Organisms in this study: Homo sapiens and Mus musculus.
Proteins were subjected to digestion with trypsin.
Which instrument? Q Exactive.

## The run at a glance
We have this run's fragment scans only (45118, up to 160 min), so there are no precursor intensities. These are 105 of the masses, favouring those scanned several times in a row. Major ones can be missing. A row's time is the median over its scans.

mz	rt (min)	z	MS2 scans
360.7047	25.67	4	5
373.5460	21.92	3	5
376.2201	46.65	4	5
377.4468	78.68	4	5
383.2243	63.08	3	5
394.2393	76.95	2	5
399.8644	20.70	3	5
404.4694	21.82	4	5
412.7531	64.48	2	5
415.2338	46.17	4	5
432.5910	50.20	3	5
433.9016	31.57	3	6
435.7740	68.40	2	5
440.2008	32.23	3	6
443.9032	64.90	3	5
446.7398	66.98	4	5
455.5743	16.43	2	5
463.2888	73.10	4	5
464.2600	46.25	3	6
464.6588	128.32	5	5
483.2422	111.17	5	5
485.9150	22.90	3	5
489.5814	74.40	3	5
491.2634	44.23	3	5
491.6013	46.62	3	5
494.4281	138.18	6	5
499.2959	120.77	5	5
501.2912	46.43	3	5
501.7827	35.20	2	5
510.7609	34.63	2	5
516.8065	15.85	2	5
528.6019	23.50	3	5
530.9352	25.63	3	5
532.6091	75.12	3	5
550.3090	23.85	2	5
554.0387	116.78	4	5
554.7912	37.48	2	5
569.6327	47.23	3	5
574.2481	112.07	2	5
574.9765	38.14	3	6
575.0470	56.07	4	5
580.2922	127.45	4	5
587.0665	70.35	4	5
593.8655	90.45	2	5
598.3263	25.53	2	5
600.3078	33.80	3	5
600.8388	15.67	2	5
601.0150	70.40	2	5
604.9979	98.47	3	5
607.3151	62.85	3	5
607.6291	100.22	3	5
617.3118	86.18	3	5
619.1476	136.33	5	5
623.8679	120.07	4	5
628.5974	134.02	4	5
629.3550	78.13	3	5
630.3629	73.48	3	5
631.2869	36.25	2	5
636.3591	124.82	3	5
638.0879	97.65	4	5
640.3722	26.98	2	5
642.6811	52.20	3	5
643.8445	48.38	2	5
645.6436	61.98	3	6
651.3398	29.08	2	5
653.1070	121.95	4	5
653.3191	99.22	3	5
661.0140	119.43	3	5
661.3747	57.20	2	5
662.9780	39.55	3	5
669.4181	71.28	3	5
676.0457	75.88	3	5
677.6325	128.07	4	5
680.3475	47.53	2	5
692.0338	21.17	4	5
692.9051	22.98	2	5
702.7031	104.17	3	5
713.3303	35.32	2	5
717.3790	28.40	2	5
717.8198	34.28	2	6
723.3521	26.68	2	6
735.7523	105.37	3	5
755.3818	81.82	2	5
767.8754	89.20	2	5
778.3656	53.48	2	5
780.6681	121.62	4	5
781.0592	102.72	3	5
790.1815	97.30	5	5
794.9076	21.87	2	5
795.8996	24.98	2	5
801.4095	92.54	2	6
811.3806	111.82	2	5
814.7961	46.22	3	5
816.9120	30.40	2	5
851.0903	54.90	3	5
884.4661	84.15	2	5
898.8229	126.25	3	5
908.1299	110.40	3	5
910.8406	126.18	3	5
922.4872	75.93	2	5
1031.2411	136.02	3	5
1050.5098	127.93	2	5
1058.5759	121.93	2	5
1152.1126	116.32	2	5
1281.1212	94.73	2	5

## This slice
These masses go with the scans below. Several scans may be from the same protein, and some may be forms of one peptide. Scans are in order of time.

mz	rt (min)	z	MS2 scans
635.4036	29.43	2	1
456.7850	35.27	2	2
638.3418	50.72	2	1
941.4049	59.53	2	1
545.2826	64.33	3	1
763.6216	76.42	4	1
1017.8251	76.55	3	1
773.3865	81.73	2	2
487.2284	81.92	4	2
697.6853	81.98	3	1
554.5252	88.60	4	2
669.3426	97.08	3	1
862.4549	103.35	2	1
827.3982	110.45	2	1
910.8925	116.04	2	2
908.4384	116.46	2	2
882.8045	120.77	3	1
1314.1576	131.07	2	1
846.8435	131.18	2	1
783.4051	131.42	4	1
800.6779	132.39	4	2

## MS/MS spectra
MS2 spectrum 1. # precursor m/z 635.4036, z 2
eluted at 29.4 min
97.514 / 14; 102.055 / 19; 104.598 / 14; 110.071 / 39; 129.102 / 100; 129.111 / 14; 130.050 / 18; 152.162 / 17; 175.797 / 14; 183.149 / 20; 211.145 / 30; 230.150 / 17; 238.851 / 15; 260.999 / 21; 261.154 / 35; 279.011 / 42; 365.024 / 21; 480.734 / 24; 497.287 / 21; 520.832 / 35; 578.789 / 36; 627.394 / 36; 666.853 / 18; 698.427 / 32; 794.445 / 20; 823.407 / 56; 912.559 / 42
Labelled peaks: b2 (230.150), y9²⁺ (520.832), y5 (627.394), y6 (698.427), y8 (912.559)
Plausible peptides:
1. TKKTLAKPNIR (0.90)
From: Trifunctional enzyme subunit beta, mitochondrial (HADHB, P55084)

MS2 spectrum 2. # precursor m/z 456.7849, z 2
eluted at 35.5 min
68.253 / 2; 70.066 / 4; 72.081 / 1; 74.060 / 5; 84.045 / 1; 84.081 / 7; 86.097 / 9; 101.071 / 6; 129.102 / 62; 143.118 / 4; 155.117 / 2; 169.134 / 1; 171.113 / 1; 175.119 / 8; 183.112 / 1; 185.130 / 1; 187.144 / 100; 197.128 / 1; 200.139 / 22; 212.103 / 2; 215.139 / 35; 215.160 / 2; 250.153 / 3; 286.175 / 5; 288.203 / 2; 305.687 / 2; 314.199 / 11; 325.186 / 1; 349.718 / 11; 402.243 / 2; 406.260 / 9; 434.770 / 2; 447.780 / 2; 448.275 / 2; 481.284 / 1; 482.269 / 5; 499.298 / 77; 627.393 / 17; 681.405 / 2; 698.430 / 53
Labelled peaks: Imm-P (70.066), a1 (74.060), Imm-K-NH3 (84.081), Imm-L/I (86.097), y1 (175.119), int LA (185.130), a2 (187.144), b2-H2O (197.128), int AK (200.139), int PN (212.103), b2 (215.139), y4²⁺ (250.153), b3 (286.175), y2 (288.203), y5-NH3²⁺ (305.687), y5²⁺ (314.199), int PNI (325.186), y6²⁺ (349.718), y3 (402.243), y7²⁺ (406.260), prec-H2O²⁺ (447.780), prec-NH3²⁺ (448.275), y4-H2O (481.284), y4-NH3 (482.269), y4 (499.298), y5 (627.393), y6-NH3 (681.405), y6 (698.430)
Plausible peptides:
1. TLAKPNIR (0.99)
From: Trifunctional enzyme subunit beta, mitochondrial (HADHB, P55084)

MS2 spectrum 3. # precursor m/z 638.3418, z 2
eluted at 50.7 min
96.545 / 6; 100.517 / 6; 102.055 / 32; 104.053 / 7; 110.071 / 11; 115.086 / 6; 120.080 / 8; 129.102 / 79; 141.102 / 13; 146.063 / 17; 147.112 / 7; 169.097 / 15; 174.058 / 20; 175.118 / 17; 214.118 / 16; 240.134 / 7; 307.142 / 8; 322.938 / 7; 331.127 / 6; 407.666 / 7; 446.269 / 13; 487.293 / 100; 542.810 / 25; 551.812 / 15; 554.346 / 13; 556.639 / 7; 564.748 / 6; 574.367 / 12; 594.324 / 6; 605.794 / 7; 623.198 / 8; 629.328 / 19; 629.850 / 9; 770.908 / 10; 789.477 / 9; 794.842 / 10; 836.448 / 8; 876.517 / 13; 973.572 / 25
Labelled peaks: Imm-E (102.055), Imm-M (104.053), a1 (146.063), b1 (174.058), y1 (175.118), y4 (446.269), y9²⁺ (487.293), y10-H2O²⁺ (542.810), y10²⁺ (551.812), y5 (574.367), prec-H2O²⁺ (629.328), y8 (876.517), y9 (973.572)
Plausible peptides:
1. (ac)-MEPSSKKLTGR (0.98)
From: Solute carrier family 2, facilitated glucose transporter member 1 (SLC2A1, P11166)

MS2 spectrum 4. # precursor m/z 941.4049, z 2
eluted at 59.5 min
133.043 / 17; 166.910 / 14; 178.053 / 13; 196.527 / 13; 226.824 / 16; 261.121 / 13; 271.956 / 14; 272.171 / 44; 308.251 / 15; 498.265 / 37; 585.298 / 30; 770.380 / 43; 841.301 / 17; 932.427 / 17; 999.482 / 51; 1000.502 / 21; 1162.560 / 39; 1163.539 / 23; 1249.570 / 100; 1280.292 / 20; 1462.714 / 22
Labelled peaks: a1 (133.043), y2 (272.171), y4 (498.265), y5 (585.298), y7 (770.380), y9 (999.482), y10 (1162.560), y11 (1249.570), y14 (1462.714)
Plausible peptides:
1. C(cam)SGDGGVSYTQGQSPEPR (0.90)
From: UPF0598 protein C8orf82 (C8orf82, Q6P1X6)

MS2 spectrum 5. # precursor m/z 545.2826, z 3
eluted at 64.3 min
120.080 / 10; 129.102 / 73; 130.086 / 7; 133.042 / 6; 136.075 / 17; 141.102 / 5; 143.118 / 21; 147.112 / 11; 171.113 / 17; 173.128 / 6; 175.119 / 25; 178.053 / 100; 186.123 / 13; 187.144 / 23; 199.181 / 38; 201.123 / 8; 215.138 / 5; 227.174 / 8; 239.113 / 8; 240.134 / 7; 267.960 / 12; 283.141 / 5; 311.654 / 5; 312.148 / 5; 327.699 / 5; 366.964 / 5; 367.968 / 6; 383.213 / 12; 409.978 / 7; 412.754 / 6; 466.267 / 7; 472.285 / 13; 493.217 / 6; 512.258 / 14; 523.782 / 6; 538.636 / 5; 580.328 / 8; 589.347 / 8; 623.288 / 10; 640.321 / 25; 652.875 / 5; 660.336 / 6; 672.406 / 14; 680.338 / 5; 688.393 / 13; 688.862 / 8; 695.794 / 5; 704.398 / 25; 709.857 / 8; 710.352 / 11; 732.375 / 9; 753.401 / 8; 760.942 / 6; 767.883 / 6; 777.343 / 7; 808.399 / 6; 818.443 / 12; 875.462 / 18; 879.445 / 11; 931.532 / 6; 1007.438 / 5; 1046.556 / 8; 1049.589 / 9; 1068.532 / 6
Labelled peaks: Imm-C(cam) (133.042), a2 (143.118), b2 (171.113), y1 (175.119), b3-H2O (240.134), y9²⁺ (466.267), y15³⁺ (512.258), y10²⁺ (523.782), y11²⁺ (580.328), y12²⁺ (660.336), y13-NH3²⁺ (680.338), y13²⁺ (688.862), y7 (704.398), y14²⁺ (732.375), y15²⁺ (767.883), y8 (818.443), y9 (931.532), y10 (1046.556)
Plausible peptides:
1. VASGC(cam)LDINSSVKGAR (0.99)
From: Propionyl-CoA carboxylase beta chain, mitochondrial (PCCB, P05166)

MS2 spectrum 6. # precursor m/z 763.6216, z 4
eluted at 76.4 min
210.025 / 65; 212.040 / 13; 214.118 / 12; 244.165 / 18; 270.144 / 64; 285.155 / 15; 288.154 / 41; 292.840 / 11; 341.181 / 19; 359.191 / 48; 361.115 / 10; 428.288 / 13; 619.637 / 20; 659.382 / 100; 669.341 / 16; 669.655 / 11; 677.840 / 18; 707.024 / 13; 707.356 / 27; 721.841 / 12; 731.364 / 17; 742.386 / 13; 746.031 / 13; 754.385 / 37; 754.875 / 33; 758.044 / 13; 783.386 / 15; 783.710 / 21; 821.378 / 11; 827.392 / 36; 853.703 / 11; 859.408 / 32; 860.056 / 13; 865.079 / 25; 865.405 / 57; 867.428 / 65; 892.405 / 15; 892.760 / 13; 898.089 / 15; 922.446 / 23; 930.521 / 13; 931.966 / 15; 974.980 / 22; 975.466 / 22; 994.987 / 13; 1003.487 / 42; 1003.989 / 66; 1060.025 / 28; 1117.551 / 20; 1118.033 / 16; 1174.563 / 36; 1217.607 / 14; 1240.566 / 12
Labelled peaks: int VN (214.118), b3-H2O (270.144), int AVN (285.155), b3 (288.154), b4-H2O (341.181), b4 (359.191), int MND (361.115), y6 (659.382), y19³⁺ (707.024), y19³⁺ 13C (707.356), y21³⁺ (783.386), y23³⁺ (865.079), y15²⁺ (867.428), y24³⁺ (898.089), y16-H2O²⁺ (922.446), y17²⁺ (974.980), y18-NH3²⁺ (994.987), y18²⁺ (1003.487), y18²⁺ 13C (1003.989), y19²⁺ (1060.025), y20²⁺ (1117.551), y21²⁺ (1174.563)
Plausible peptides:
1. STVAVNMNDLGSQPHEDREPVDPTTKGR isolated at M+1 (0.90)
From: Inositol 1,4,5-trisphosphate-gated calcium channel ITPR3 (ITPR3, Q14573)

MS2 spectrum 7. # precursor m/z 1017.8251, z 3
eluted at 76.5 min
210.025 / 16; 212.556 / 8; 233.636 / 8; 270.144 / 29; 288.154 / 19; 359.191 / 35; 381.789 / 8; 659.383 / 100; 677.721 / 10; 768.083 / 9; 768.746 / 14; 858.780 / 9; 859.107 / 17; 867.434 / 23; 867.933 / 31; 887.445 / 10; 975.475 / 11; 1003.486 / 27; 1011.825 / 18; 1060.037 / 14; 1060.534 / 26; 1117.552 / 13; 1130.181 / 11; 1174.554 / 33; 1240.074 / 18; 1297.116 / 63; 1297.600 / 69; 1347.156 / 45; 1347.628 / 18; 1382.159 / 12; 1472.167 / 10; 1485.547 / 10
Labelled peaks: b3-H2O (270.144), b3 (288.154), b4 (359.191), y6 (659.383), y15²⁺ (867.434), y15²⁺ 13C (867.933), y18²⁺ (1003.486), prec-NH3³⁺ (1011.825), y19²⁺ (1060.037), y19²⁺ 13C (1060.534), y20²⁺ (1117.552), y21²⁺ (1174.554), y22²⁺ (1240.074), y23²⁺ (1297.116), y25²⁺ (1382.159)
Plausible peptides:
1. STVAVNMNDLGSQPHEDREPVDPTTKGR isolated at M+1 (0.90)
From: Inositol 1,4,5-trisphosphate-gated calcium channel ITPR3 (ITPR3, Q14573)

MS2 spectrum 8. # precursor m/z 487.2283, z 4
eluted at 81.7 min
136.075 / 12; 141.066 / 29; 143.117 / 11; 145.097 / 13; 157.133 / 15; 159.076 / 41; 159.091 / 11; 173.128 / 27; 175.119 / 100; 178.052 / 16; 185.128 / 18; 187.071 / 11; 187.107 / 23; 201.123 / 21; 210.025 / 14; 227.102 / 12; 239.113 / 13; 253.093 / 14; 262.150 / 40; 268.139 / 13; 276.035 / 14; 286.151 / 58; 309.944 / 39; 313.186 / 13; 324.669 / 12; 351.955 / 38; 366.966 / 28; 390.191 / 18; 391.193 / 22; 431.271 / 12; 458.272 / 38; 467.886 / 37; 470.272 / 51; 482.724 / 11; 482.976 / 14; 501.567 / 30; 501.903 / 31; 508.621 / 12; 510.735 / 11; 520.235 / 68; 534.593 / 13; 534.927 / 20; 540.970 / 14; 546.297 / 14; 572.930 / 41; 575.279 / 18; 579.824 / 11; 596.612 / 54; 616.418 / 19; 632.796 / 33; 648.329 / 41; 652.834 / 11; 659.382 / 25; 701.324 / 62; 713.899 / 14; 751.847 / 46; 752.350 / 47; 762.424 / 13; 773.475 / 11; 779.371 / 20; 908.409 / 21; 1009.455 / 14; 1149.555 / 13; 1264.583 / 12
Labelled peaks: b2-H2O (141.066), b2 (159.076), int VT-CO (173.128), y1 (175.119), int AD (187.071), int VT (201.123), int TH (239.113), int HD (253.093), y2 (262.150), y5²⁺ (324.669), y6²⁺ (390.191), y3 (391.193), y11³⁺ (467.886), prec-H2O⁴⁺ (482.724), prec-NH3⁴⁺ (482.976), y12³⁺ (501.567), y12³⁺ 13C (501.903), b10-H2O²⁺ (510.735), y4 (520.235), y13³⁺ (534.593), y13³⁺ 13C (534.927), y14³⁺ (572.930), y9²⁺ (575.279), y15³⁺ (596.612), y10²⁺ (632.796), y5 (648.329), y11²⁺ (701.324), y12²⁺ (751.847), y12²⁺ 13C (752.350), y6 (779.371), y7 (908.409), y9 (1149.555), y10 (1264.583)
Plausible peptides:
1. GTADVTHDLQEMKEESR (0.99)
From: Solute carrier family 2, facilitated glucose transporter member 1 (SLC2A1, P11166)

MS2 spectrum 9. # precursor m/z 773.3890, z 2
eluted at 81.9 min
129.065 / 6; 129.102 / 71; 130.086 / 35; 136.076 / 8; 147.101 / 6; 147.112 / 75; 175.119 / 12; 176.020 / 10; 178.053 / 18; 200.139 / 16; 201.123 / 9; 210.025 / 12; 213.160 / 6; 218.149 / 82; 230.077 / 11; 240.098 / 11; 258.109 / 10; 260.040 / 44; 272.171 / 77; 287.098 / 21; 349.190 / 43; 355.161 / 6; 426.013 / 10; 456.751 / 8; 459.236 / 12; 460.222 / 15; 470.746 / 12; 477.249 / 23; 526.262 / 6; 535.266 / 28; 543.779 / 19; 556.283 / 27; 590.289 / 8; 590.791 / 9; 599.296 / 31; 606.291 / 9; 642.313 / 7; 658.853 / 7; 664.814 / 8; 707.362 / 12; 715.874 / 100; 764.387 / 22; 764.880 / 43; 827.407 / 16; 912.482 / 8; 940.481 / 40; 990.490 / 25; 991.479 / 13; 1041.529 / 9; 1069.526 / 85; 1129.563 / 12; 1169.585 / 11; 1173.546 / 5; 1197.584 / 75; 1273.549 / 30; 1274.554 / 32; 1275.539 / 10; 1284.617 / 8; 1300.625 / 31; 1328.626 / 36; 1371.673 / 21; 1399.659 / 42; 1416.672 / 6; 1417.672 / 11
Labelled peaks: y1-H2O (129.102), y1-NH3 (130.086), y1 (147.112), y2-H2O (200.139), y2-NH3 (201.123), y2 (218.149), b2 (230.077), int EQ-H2O (240.098), int EQ (258.109), b3 (287.098), y3 (349.190), y4-H2O (459.236), y4-NH3 (460.222), b9²⁺ (470.746), y4 (477.249), b10-H2O²⁺ (526.262), b10²⁺ (535.266), b5 (556.283), b11-H2O²⁺ (590.289), b11-H2O²⁺ 13C (590.791), b11²⁺ (599.296), y5 (606.291), y12²⁺ (658.853), b12²⁺ (664.814), y13-NH3²⁺ (707.362), y13²⁺ (715.874), prec-H2O²⁺ (764.387), prec-NH3²⁺ (764.880), b8 (827.407), a9 (912.482), b9 (940.481), y9 (990.490), a10 (1041.529), b10 (1069.526), y10-NH3 (1129.563), a11 (1169.585), b11 (1197.584), a12 (1300.625), b12 (1328.626), a13 (1371.673), b13 (1399.659)
Plausible peptides:
1. DNGIRPSSLEQMAK (0.99)
From: Trifunctional enzyme subunit beta, mitochondrial (HADHB, P55084)

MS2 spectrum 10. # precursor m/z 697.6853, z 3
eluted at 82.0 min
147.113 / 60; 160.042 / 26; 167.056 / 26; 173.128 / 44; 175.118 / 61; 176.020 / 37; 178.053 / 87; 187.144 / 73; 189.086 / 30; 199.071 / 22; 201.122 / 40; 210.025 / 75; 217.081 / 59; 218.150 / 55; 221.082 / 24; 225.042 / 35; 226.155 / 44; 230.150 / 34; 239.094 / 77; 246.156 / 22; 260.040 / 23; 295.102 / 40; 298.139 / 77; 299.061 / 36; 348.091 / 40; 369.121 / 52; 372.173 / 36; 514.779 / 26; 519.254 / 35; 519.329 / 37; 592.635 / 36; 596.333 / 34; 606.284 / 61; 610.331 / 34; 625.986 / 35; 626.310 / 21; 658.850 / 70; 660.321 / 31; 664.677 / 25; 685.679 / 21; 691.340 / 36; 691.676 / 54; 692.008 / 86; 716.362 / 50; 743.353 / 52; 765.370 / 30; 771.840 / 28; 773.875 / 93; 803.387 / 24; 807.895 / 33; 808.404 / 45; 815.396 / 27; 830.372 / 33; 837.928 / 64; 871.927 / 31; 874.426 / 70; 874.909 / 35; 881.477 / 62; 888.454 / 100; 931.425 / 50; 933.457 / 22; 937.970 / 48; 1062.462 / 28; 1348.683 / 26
Relative to scan 9, the neutral mass is about 545.27 Da heavier. Shared peaks include that scan's y1, y2, y5 and y12²⁺. Moved by the same mass, divided by the ion's charge: that scan's b10²⁺ to 807.895 (b15²⁺ here), b11²⁺ to 871.927 (b16²⁺ here).
Labelled peaks: y1 (147.113), a2 (189.086), b2-H2O (199.071), y2-NH3 (201.122), b2 (217.081), y2 (218.150), b3-H2O (298.139), y16³⁺ (592.635), y5 (606.284), y12²⁺ (658.850), b6 (660.321), prec-H2O³⁺ (691.676), prec-NH3³⁺ (692.008), y13²⁺ (716.362), y14-NH3²⁺ (765.370), y14²⁺ (773.875), b15²⁺ (807.895), y15²⁺ (837.928), b16²⁺ (871.927), y16²⁺ (888.454), y17²⁺ (937.970)
Plausible peptides:
1. DTVTKDN(deam)GIRPSSLEQMAK (0.98)
From: Trifunctional enzyme subunit beta, mitochondrial (HADHB, P55084)

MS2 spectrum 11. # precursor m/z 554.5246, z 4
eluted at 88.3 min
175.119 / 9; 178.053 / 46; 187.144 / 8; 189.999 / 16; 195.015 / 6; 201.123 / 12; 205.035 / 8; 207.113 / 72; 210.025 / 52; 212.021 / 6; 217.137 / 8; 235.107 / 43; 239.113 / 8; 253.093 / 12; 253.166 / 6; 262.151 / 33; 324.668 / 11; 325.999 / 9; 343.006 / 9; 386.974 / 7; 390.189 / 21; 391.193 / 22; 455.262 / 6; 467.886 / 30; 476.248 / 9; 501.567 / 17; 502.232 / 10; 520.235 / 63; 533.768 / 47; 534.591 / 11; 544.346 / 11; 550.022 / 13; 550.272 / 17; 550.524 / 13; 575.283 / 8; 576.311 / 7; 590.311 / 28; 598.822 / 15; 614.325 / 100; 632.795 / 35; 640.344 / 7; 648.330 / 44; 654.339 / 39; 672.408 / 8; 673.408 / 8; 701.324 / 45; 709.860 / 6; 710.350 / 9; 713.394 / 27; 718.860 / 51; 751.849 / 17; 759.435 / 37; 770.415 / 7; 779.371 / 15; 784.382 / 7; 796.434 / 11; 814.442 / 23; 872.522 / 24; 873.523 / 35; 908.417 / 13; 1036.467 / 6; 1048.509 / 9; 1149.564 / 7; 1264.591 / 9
Relative to scan 8, this peptide measures about 269.19 Da heavier. The peaks in common include that scan's y9²⁺, y10, y10²⁺, y11²⁺, y11³⁺, y12²⁺, y12³⁺ and y13³⁺.
Labelled peaks: y1 (175.119), int VT (201.123), int TH (239.113), int HD (253.093), b2-NH3 (253.166), y2 (262.151), y5²⁺ (324.668), y6²⁺ (390.189), y3 (391.193), y11³⁺ (467.886), y12³⁺ (501.567), int LQEM (502.232), y4 (520.235), b10²⁺ (533.768), y13³⁺ (534.591), prec-H2O⁴⁺ (550.022), prec-NH3⁴⁺ (550.272), prec-NH3⁴⁺ 13C (550.524), y9²⁺ (575.283), b11²⁺ (590.311), b6 (614.325), y10²⁺ (632.795), y5 (648.330), b12²⁺ (654.339), y11²⁺ (701.324), b13-H2O²⁺ (709.860), b13-NH3²⁺ (710.350), b7 (713.394), b13²⁺ (718.860), y12²⁺ (751.849), y6 (779.371), b14²⁺ (784.382), b8-H2O (796.434), b8 (814.442), y7 (908.417), y8 (1036.467), b10-H2O (1048.509), y9 (1149.564), y10 (1264.591)
Plausible peptides:
1. LRGTADVTHDLQEMKEESR (0.99)
From: Solute carrier family 2, facilitated glucose transporter member 1 (SLC2A1, P11166)

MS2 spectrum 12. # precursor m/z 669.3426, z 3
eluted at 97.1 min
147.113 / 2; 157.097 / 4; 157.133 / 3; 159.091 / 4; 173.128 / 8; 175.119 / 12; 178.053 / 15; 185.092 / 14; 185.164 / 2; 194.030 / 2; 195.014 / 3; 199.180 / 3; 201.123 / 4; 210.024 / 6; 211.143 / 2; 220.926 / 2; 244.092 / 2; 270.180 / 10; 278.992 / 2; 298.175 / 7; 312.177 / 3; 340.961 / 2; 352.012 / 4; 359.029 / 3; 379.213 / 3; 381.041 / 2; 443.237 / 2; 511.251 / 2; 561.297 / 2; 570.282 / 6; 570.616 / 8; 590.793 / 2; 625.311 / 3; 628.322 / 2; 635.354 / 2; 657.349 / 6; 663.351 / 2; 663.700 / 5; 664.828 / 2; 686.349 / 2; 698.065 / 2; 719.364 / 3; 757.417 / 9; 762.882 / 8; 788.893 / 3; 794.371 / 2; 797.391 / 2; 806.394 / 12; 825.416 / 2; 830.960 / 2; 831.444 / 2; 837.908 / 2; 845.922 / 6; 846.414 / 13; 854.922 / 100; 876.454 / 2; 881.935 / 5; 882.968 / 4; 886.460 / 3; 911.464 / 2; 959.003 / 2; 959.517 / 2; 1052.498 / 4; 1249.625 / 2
Labelled peaks: a2 (157.097), int SL-CO (173.128), y1 (175.119), b2 (185.092), int SL (201.123), int IP (211.143), a3 (270.180), b3 (298.175), y15³⁺ (570.282), y15³⁺ 13C (570.616), y9²⁺ (590.793), y4 (657.349), y12²⁺ (719.364), y13²⁺ (762.882), y14-H2O²⁺ (797.391), y14²⁺ (806.394), y15-H2O²⁺ (845.922), y15-NH3²⁺ (846.414), y15²⁺ (854.922), y16²⁺ (911.464)
Plausible peptides:
1. (ac)-AAIPSSGSLVATHDYYRR (0.90)
From: Pancreatic progenitor cell differentiation and proliferation factor (PPDPF, Q9H3Y8)

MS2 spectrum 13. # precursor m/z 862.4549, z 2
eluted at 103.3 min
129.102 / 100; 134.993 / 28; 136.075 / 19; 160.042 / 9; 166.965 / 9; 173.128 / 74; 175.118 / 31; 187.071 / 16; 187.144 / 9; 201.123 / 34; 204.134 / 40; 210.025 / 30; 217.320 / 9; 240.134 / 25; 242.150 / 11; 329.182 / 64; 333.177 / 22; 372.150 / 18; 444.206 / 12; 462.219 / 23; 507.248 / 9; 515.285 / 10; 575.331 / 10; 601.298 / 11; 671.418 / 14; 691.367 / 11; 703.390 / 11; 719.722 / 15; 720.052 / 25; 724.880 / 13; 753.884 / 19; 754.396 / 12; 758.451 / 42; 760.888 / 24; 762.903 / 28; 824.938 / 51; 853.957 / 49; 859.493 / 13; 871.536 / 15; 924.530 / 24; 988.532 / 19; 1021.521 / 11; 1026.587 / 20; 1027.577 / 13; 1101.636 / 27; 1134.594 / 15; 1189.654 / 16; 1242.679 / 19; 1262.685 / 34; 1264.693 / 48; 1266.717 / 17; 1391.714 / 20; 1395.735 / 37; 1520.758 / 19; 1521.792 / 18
Labelled peaks: Imm-Y (136.075), a2 (173.128), b2 (201.123), y2 (204.134), int LQ (242.150), b3 (329.182), y3 (333.177), y4-H2O (444.206), y4 (462.219), y6 (703.390), y12-NH3²⁺ (753.884), b12²⁺ (760.888), b13²⁺ (824.938), prec-NH3²⁺ (853.957), y7 (859.493), y8 (988.532), b8 (1021.521), y9 (1101.636), b9 (1134.594), b10 (1262.685), y10 (1264.693), b11 (1391.714), y11 (1395.735), b12 (1520.758)
Plausible peptides:
1. SLQMYLERLKEEKG (0.99)
From: Enoyl-CoA delta isomerase 1, mitochondrial (ECI1, P42126)

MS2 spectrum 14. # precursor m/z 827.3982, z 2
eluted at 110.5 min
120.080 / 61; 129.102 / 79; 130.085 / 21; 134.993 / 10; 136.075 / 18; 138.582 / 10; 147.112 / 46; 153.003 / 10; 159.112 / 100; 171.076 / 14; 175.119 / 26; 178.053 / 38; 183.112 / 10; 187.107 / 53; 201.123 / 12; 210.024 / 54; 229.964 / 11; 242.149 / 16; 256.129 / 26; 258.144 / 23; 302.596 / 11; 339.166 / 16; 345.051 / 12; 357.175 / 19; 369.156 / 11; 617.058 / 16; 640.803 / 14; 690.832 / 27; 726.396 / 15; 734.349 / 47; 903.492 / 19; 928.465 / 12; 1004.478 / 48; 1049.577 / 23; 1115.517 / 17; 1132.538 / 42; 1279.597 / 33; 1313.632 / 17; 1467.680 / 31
Labelled peaks: Imm-F (120.080), y1-H2O (129.102), y1-NH3 (130.085), Imm-Y (136.075), y1 (147.112), a2 (159.112), b2 (187.107), b3-H2O (256.129), y2-H2O (258.144), b4-H2O (357.175), y10²⁺ (690.832), y5 (726.396), y11²⁺ (734.349), y7 (1004.478), y8-NH3 (1115.517), y8 (1132.538), y9 (1279.597), y11 (1467.680)
Plausible peptides:
1. SVSTFQYDRFFEK (0.99)
From: 5-aminolevulinate synthase, non-specific, mitochondrial (ALAS1, P13196)

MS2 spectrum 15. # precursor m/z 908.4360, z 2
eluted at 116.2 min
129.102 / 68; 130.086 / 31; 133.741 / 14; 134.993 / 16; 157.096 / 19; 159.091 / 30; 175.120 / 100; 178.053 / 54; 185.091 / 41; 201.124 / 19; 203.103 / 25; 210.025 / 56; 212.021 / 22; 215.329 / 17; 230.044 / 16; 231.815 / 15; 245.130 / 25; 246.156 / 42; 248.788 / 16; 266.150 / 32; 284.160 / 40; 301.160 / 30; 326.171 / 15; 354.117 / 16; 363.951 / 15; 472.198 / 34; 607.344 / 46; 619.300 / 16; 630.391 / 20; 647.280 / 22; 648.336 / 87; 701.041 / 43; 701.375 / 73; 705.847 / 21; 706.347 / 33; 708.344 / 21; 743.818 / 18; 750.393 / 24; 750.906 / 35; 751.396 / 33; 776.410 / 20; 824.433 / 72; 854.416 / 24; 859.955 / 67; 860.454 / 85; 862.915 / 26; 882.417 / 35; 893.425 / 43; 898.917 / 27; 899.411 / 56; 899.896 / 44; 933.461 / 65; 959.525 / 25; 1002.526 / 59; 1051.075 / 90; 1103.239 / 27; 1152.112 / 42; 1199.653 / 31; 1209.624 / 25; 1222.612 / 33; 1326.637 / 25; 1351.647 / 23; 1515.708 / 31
Labelled peaks: y1 (175.120), b3 (301.160), y4-NH3 (472.198), b6-NH3 (647.280), a8 (854.416), b8 (882.417), prec-H2O²⁺ (898.917), prec-NH3²⁺ (899.411), y8 (933.461), y11 (1222.612), b12 (1326.637), y12 (1351.647)
Plausible peptides:
1. SGRYEAAFPFLSPC(cam)GR isolated at M+1 (0.85)
From: UPF0598 protein C8orf82 (C8orf82, Q6P1X6)

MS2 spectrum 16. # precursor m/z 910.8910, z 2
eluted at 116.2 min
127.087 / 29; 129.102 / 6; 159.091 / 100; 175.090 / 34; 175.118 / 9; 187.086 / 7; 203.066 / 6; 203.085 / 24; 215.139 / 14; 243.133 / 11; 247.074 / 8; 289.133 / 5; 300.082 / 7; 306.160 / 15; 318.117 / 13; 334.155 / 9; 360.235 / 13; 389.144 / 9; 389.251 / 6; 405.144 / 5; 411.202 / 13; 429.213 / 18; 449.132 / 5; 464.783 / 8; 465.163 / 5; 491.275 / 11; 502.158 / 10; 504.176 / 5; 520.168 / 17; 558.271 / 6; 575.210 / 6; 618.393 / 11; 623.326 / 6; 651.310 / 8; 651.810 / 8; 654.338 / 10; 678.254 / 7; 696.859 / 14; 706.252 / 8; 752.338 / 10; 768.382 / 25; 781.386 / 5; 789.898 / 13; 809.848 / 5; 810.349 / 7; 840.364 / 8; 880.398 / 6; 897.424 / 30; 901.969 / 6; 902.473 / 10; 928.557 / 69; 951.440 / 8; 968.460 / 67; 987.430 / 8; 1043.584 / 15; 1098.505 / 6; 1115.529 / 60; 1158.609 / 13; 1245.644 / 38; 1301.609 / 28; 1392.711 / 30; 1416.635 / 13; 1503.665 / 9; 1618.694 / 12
Labelled peaks: y1-H2O (129.102), Imm-W (159.091), a2 (175.090), int DS (203.066), b2 (203.085), int MD (247.074), int WF-CO (306.160), int WF (334.155), y3 (360.235), int SDW (389.144), b4 (405.144), int MDSD (449.132), y4 (491.275), b5-H2O (502.158), int DSDW (504.176), b5 (520.168), y9²⁺ (558.271), y10²⁺ (651.310), y10²⁺ 13C (651.810), y5 (654.338), a6 (678.254), b6 (706.252), y12²⁺ (752.338), y6 (768.382), y13²⁺ (809.848), y13²⁺ 13C (810.349), y7-NH3 (880.398), y7 (897.424), y8-NH3 (951.440), y8 (968.460), y9-NH3 (1098.505), y9 (1115.529), y10 (1301.609), y11 (1416.635), y12 (1503.665), y13 (1618.694)
Plausible peptides:
1. AMDSDWFAENYMGRK (0.99)
From: Trifunctional enzyme subunit beta, mitochondrial (HADHB, P55084)
Likely co-fragmented peptide: ELWFSDDPNVTKTLR, charge 2, m/z 910.96; its peaks: y1 (175.118), b2 (243.133), y3 (389.251), b3 (429.213), y5 (618.393), y8 (928.557), y9 (1043.584), y10 (1158.609), y11 (1245.644), y12 (1392.711)

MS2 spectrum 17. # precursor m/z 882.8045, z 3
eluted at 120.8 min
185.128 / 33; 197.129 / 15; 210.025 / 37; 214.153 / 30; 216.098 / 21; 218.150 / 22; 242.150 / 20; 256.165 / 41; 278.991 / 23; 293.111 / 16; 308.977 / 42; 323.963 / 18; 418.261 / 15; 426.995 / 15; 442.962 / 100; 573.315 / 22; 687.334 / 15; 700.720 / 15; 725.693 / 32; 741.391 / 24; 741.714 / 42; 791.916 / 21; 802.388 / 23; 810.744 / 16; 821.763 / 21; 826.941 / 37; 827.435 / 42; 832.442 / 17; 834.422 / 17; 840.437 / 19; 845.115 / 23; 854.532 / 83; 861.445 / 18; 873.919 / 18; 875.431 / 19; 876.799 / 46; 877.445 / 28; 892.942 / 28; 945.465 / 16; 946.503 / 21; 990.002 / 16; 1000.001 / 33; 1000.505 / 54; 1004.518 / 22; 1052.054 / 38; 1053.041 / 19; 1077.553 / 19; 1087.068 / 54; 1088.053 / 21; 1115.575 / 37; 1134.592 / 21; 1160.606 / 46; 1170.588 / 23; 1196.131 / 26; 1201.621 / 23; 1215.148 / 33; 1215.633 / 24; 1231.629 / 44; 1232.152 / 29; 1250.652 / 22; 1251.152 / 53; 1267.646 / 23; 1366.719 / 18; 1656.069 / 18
Labelled peaks: b2 (185.128), y2 (218.150), b3 (256.165), y4 (418.261), y10²⁺ (573.315), prec-H2O³⁺ (876.799), y19²⁺ (1087.068), y20²⁺ (1160.606), y21²⁺ (1196.131), b22²⁺ (1215.148), y22²⁺ (1231.629), b23²⁺ (1250.652), b23²⁺ 13C (1251.152)
Plausible peptides:
1. LAAAFAVSRLEQDEYALRSHSLAK (0.90)
From: Trifunctional enzyme subunit beta, mitochondrial (HADHB, P55084)

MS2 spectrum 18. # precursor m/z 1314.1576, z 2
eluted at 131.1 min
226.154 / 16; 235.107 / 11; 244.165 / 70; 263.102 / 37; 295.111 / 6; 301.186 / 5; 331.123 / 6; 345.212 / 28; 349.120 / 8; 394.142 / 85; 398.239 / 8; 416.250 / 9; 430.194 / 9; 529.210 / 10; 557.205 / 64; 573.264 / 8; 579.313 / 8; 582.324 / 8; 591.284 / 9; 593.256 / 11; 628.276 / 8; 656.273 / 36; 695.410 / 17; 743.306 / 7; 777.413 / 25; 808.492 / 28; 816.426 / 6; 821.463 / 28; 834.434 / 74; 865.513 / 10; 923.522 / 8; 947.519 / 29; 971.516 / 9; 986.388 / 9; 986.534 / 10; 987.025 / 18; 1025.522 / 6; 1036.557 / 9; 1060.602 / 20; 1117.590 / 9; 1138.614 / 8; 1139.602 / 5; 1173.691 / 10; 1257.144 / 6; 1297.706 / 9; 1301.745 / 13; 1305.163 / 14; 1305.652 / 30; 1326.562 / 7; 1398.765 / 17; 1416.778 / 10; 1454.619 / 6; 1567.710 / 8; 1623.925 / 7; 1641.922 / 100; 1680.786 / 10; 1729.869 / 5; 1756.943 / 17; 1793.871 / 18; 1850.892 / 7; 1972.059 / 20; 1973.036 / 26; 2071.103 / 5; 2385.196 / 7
Labelled peaks: y2-H2O (226.154), a2 (235.107), y2 (244.165), b2 (263.102), int MY (295.111), int SQD (331.123), y3 (345.212), b3 (394.142), y4-H2O (398.239), y4 (416.250), int VSQD (430.194), a4 (529.210), b4 (557.205), y5 (579.313), int PKDQL (582.324), a5 (628.276), b5 (656.273), int PKDQLL (695.410), b6 (743.306), y7 (777.413), y8-H2O (816.426), y15²⁺ (821.463), y8 (834.434), y9 (947.519), b8 (986.388), y10 (1060.602), y20²⁺ (1117.590), y11 (1173.691), y12 (1301.745), prec-NH3²⁺ (1305.652), b11 (1326.562), y13-H2O (1398.765), y13 (1416.778), b12 (1454.619), b13 (1567.710), y15 (1641.922), b14 (1680.786), y16 (1756.943), b15 (1793.871), b16 (1850.892), y19 (2071.103)
Plausible peptides:
1. DFMYVSQDPKDQLLLGPTYATPK (0.99)
From: Trifunctional enzyme subunit beta, mitochondrial (HADHB, P55084)

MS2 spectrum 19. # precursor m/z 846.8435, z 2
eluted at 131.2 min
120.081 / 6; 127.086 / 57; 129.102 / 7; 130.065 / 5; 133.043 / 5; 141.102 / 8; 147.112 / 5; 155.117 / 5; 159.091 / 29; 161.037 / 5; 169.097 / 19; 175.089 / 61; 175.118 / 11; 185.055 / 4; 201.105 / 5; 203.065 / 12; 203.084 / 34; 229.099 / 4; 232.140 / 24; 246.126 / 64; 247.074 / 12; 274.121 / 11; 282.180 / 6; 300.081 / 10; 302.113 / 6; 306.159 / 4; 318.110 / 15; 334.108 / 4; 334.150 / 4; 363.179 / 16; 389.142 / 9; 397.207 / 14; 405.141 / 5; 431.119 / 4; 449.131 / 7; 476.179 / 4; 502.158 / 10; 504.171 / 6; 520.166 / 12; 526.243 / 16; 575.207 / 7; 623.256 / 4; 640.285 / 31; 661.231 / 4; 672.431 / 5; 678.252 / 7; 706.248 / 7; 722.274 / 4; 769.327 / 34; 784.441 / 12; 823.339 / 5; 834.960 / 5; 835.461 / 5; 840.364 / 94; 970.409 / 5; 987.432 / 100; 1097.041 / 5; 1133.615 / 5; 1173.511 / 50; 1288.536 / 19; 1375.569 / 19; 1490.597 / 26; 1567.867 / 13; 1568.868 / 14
Relative to scan 16, the neutral mass is about 128.10 Da lighter. The peaks in common include that scan's b2, b4, b5 and b6. Moved by the same mass: that scan's y3 to 232.140 (y2 here), y4 to 363.179 (y3 here), y5 to 526.243 (y4 here), y6 to 640.285 (y5 here), y7 to 769.327 (y6 here).
Labelled peaks: Imm-F (120.081), Imm-W (159.091), a2 (175.089), y1 (175.118), int DS-H2O (185.055), int DS (203.065), b2 (203.084), y2 (232.140), int MD (247.074), int DW (302.113), b3 (318.110), int MDS (334.108), y3 (363.179), int SDW (389.142), b4 (405.141), int MDSD (449.131), b5-H2O (502.158), int DSDW (504.171), b5 (520.166), y4 (526.243), y5-NH3 (623.256), y5 (640.285), a6 (678.252), b6 (706.248), y6 (769.327), y7-NH3 (823.339), y7 (840.364), y8-NH3 (970.409), y8 (987.432), y9 (1173.511), y10 (1288.536), y11 (1375.569), y12 (1490.597)
Plausible peptides:
1. AMDSDWFAENYMGR (0.99)
From: Trifunctional enzyme subunit beta, mitochondrial (HADHB, P55084)

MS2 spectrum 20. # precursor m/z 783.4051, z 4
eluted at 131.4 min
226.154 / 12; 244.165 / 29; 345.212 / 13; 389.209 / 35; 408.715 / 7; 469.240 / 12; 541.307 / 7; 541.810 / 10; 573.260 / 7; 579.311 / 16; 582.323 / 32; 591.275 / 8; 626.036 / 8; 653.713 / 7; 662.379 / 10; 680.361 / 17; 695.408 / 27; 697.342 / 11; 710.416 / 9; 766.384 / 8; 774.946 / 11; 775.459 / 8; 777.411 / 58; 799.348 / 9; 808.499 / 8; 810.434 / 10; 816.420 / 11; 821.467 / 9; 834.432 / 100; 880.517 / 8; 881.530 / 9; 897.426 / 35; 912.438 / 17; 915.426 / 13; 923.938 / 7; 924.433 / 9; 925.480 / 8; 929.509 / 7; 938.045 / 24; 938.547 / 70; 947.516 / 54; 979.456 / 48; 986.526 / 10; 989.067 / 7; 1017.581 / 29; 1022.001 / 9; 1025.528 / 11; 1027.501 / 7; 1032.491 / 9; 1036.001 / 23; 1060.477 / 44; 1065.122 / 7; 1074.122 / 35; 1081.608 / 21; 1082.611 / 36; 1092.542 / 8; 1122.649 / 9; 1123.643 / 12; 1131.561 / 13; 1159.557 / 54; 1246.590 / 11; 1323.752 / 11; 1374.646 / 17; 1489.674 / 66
Relative to scan 18, the neutral mass is about 503.29 Da heavier. The peaks in common include that scan's y2, y3, y5, y7, y8, y9 and y15²⁺. Moved by the same mass: that scan's b2 to 766.384 (b6 here), b3 to 897.426 (b7 here), b5 to 1159.557 (b9 here), b6 to 1246.590 (b10 here), b8 to 1489.674 (b12 here).
Labelled peaks: y2-H2O (226.154), y2 (244.165), y3 (345.212), y7²⁺ (389.209), y8-H2O²⁺ (408.715), int QDPK (469.240), y5 (579.311), int PKDQL (582.323), y6 (680.361), int PKDQLL (695.408), b6 (766.384), y7 (777.411), y8-H2O (816.420), y15²⁺ (821.467), y8 (834.432), b7 (897.426), b15²⁺ (915.426), y9-H2O (929.509), y9 (947.516), b16²⁺ (979.456), y18²⁺ (986.526), b17²⁺ (1036.001), b18²⁺ (1092.542), a9 (1131.561), b9 (1159.557), b10 (1246.590), b11 (1374.646), b12 (1489.674)
Plausible peptides:
1. AYLRDFMYVSQDPKDQLLLGPTYATPK (0.99)
From: Trifunctional enzyme subunit beta, mitochondrial (HADHB, P55084)

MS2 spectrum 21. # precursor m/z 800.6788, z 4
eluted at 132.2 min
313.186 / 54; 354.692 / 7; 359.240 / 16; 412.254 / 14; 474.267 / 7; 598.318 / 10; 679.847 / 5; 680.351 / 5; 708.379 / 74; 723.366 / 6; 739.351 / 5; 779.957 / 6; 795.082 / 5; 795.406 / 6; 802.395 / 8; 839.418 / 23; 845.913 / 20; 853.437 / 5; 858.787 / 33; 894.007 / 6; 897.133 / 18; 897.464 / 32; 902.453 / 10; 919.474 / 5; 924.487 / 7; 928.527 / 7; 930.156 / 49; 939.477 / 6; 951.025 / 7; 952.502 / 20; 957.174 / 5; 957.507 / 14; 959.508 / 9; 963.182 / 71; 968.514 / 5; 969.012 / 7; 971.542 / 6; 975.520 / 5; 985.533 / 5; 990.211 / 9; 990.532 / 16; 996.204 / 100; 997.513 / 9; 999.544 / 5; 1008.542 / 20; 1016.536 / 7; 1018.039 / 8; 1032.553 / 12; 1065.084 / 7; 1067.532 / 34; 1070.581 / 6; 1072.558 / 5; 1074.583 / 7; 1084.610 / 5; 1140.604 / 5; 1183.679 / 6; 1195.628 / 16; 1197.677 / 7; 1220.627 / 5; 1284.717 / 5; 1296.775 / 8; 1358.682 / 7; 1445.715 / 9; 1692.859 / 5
Labelled peaks: b3 (313.186), y6²⁺ (354.692), y3 (359.240), b4 (412.254), y4 (474.267), y10²⁺ (598.318), y11²⁺ (679.847), y11²⁺ 13C (680.351), y6 (708.379), y12²⁺ (723.366), y14²⁺ (802.395), y7 (839.418), y15²⁺ (845.913), y23³⁺ (858.787), y24³⁺ (897.133), y24³⁺ 13C (897.464), y16²⁺ (902.453), y25³⁺ (930.156), y8 (952.502), y26³⁺ (963.182), b27³⁺ (985.533), y27³⁺ (996.204), y9 (1067.532), y19-NH3²⁺ (1072.558), y10 (1195.628), y11 (1358.682), y12 (1445.715)
Plausible peptides:
1. NVVVVDGVRTPFLLSGTSYKDLMPHDLAR (0.99)
From: Trifunctional enzyme subunit beta, mitochondrial (HADHB, P55084)

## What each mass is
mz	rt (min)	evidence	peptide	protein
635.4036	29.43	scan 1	TKKTLAKPNIR	HADHB
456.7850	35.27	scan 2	TLAKPNIR	HADHB
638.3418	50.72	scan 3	(ac)-MEPSSKKLTGR	SLC2A1
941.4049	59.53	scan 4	C(cam)SGDGGVSYTQGQSPEPR	C8orf82
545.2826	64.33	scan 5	VASGC(cam)LDINSSVKGAR	PCCB
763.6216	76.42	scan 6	STVAVNMNDLGSQPHEDREPVDPTTKGR isolated at M+1	ITPR3
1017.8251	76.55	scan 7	STVAVNMNDLGSQPHEDREPVDPTTKGR isolated at M+1	ITPR3
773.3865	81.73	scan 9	DNGIRPSSLEQMAK	HADHB
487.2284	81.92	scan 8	GTADVTHDLQEMKEESR	SLC2A1
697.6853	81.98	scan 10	DTVTKDN(deam)GIRPSSLEQMAK	HADHB
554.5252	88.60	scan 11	LRGTADVTHDLQEMKEESR	SLC2A1
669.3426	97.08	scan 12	(ac)-AAIPSSGSLVATHDYYRR	PPDPF
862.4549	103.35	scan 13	SLQMYLERLKEEKG	ECI1
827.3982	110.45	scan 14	SVSTFQYDRFFEK	ALAS1
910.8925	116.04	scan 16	AMDSDWFAENYMGRK	HADHB
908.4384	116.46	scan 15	SGRYEAAFPFLSPC(cam)GR isolated at M+1	C8orf82
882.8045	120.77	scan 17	LAAAFAVSRLEQDEYALRSHSLAK	HADHB
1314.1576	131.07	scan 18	DFMYVSQDPKDQLLLGPTYATPK	HADHB
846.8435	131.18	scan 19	AMDSDWFAENYMGR	HADHB
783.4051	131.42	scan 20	AYLRDFMYVSQDPKDQLLLGPTYATPK	HADHB
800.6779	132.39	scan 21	NVVVVDGVRTPFLLSGTSYKDLMPHDLAR	HADHB

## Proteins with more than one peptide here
- Scans 1, 2, 9, 10, 16, 17, 18, 19, 20 and 21: 10 peptides of Trifunctional enzyme subunit beta, mitochondrial (HADHB, P55084). These scans cover residues 42-81, 230-253, 273-291, 335-361 and 392-406 of its 474 residues.
- Scans 3, 8 and 11: 3 peptides of Solute carrier family 2, facilitated glucose transporter member 1 (SLC2A1, P11166). These scans cover residues 1-11 and 231-249 of its 492 residues.
- Scans 4 and 15: 2 peptides of UPF0598 protein C8orf82 (C8orf82, Q6P1X6). These scans cover residues 22-39 and 85-100 of its 216 residues.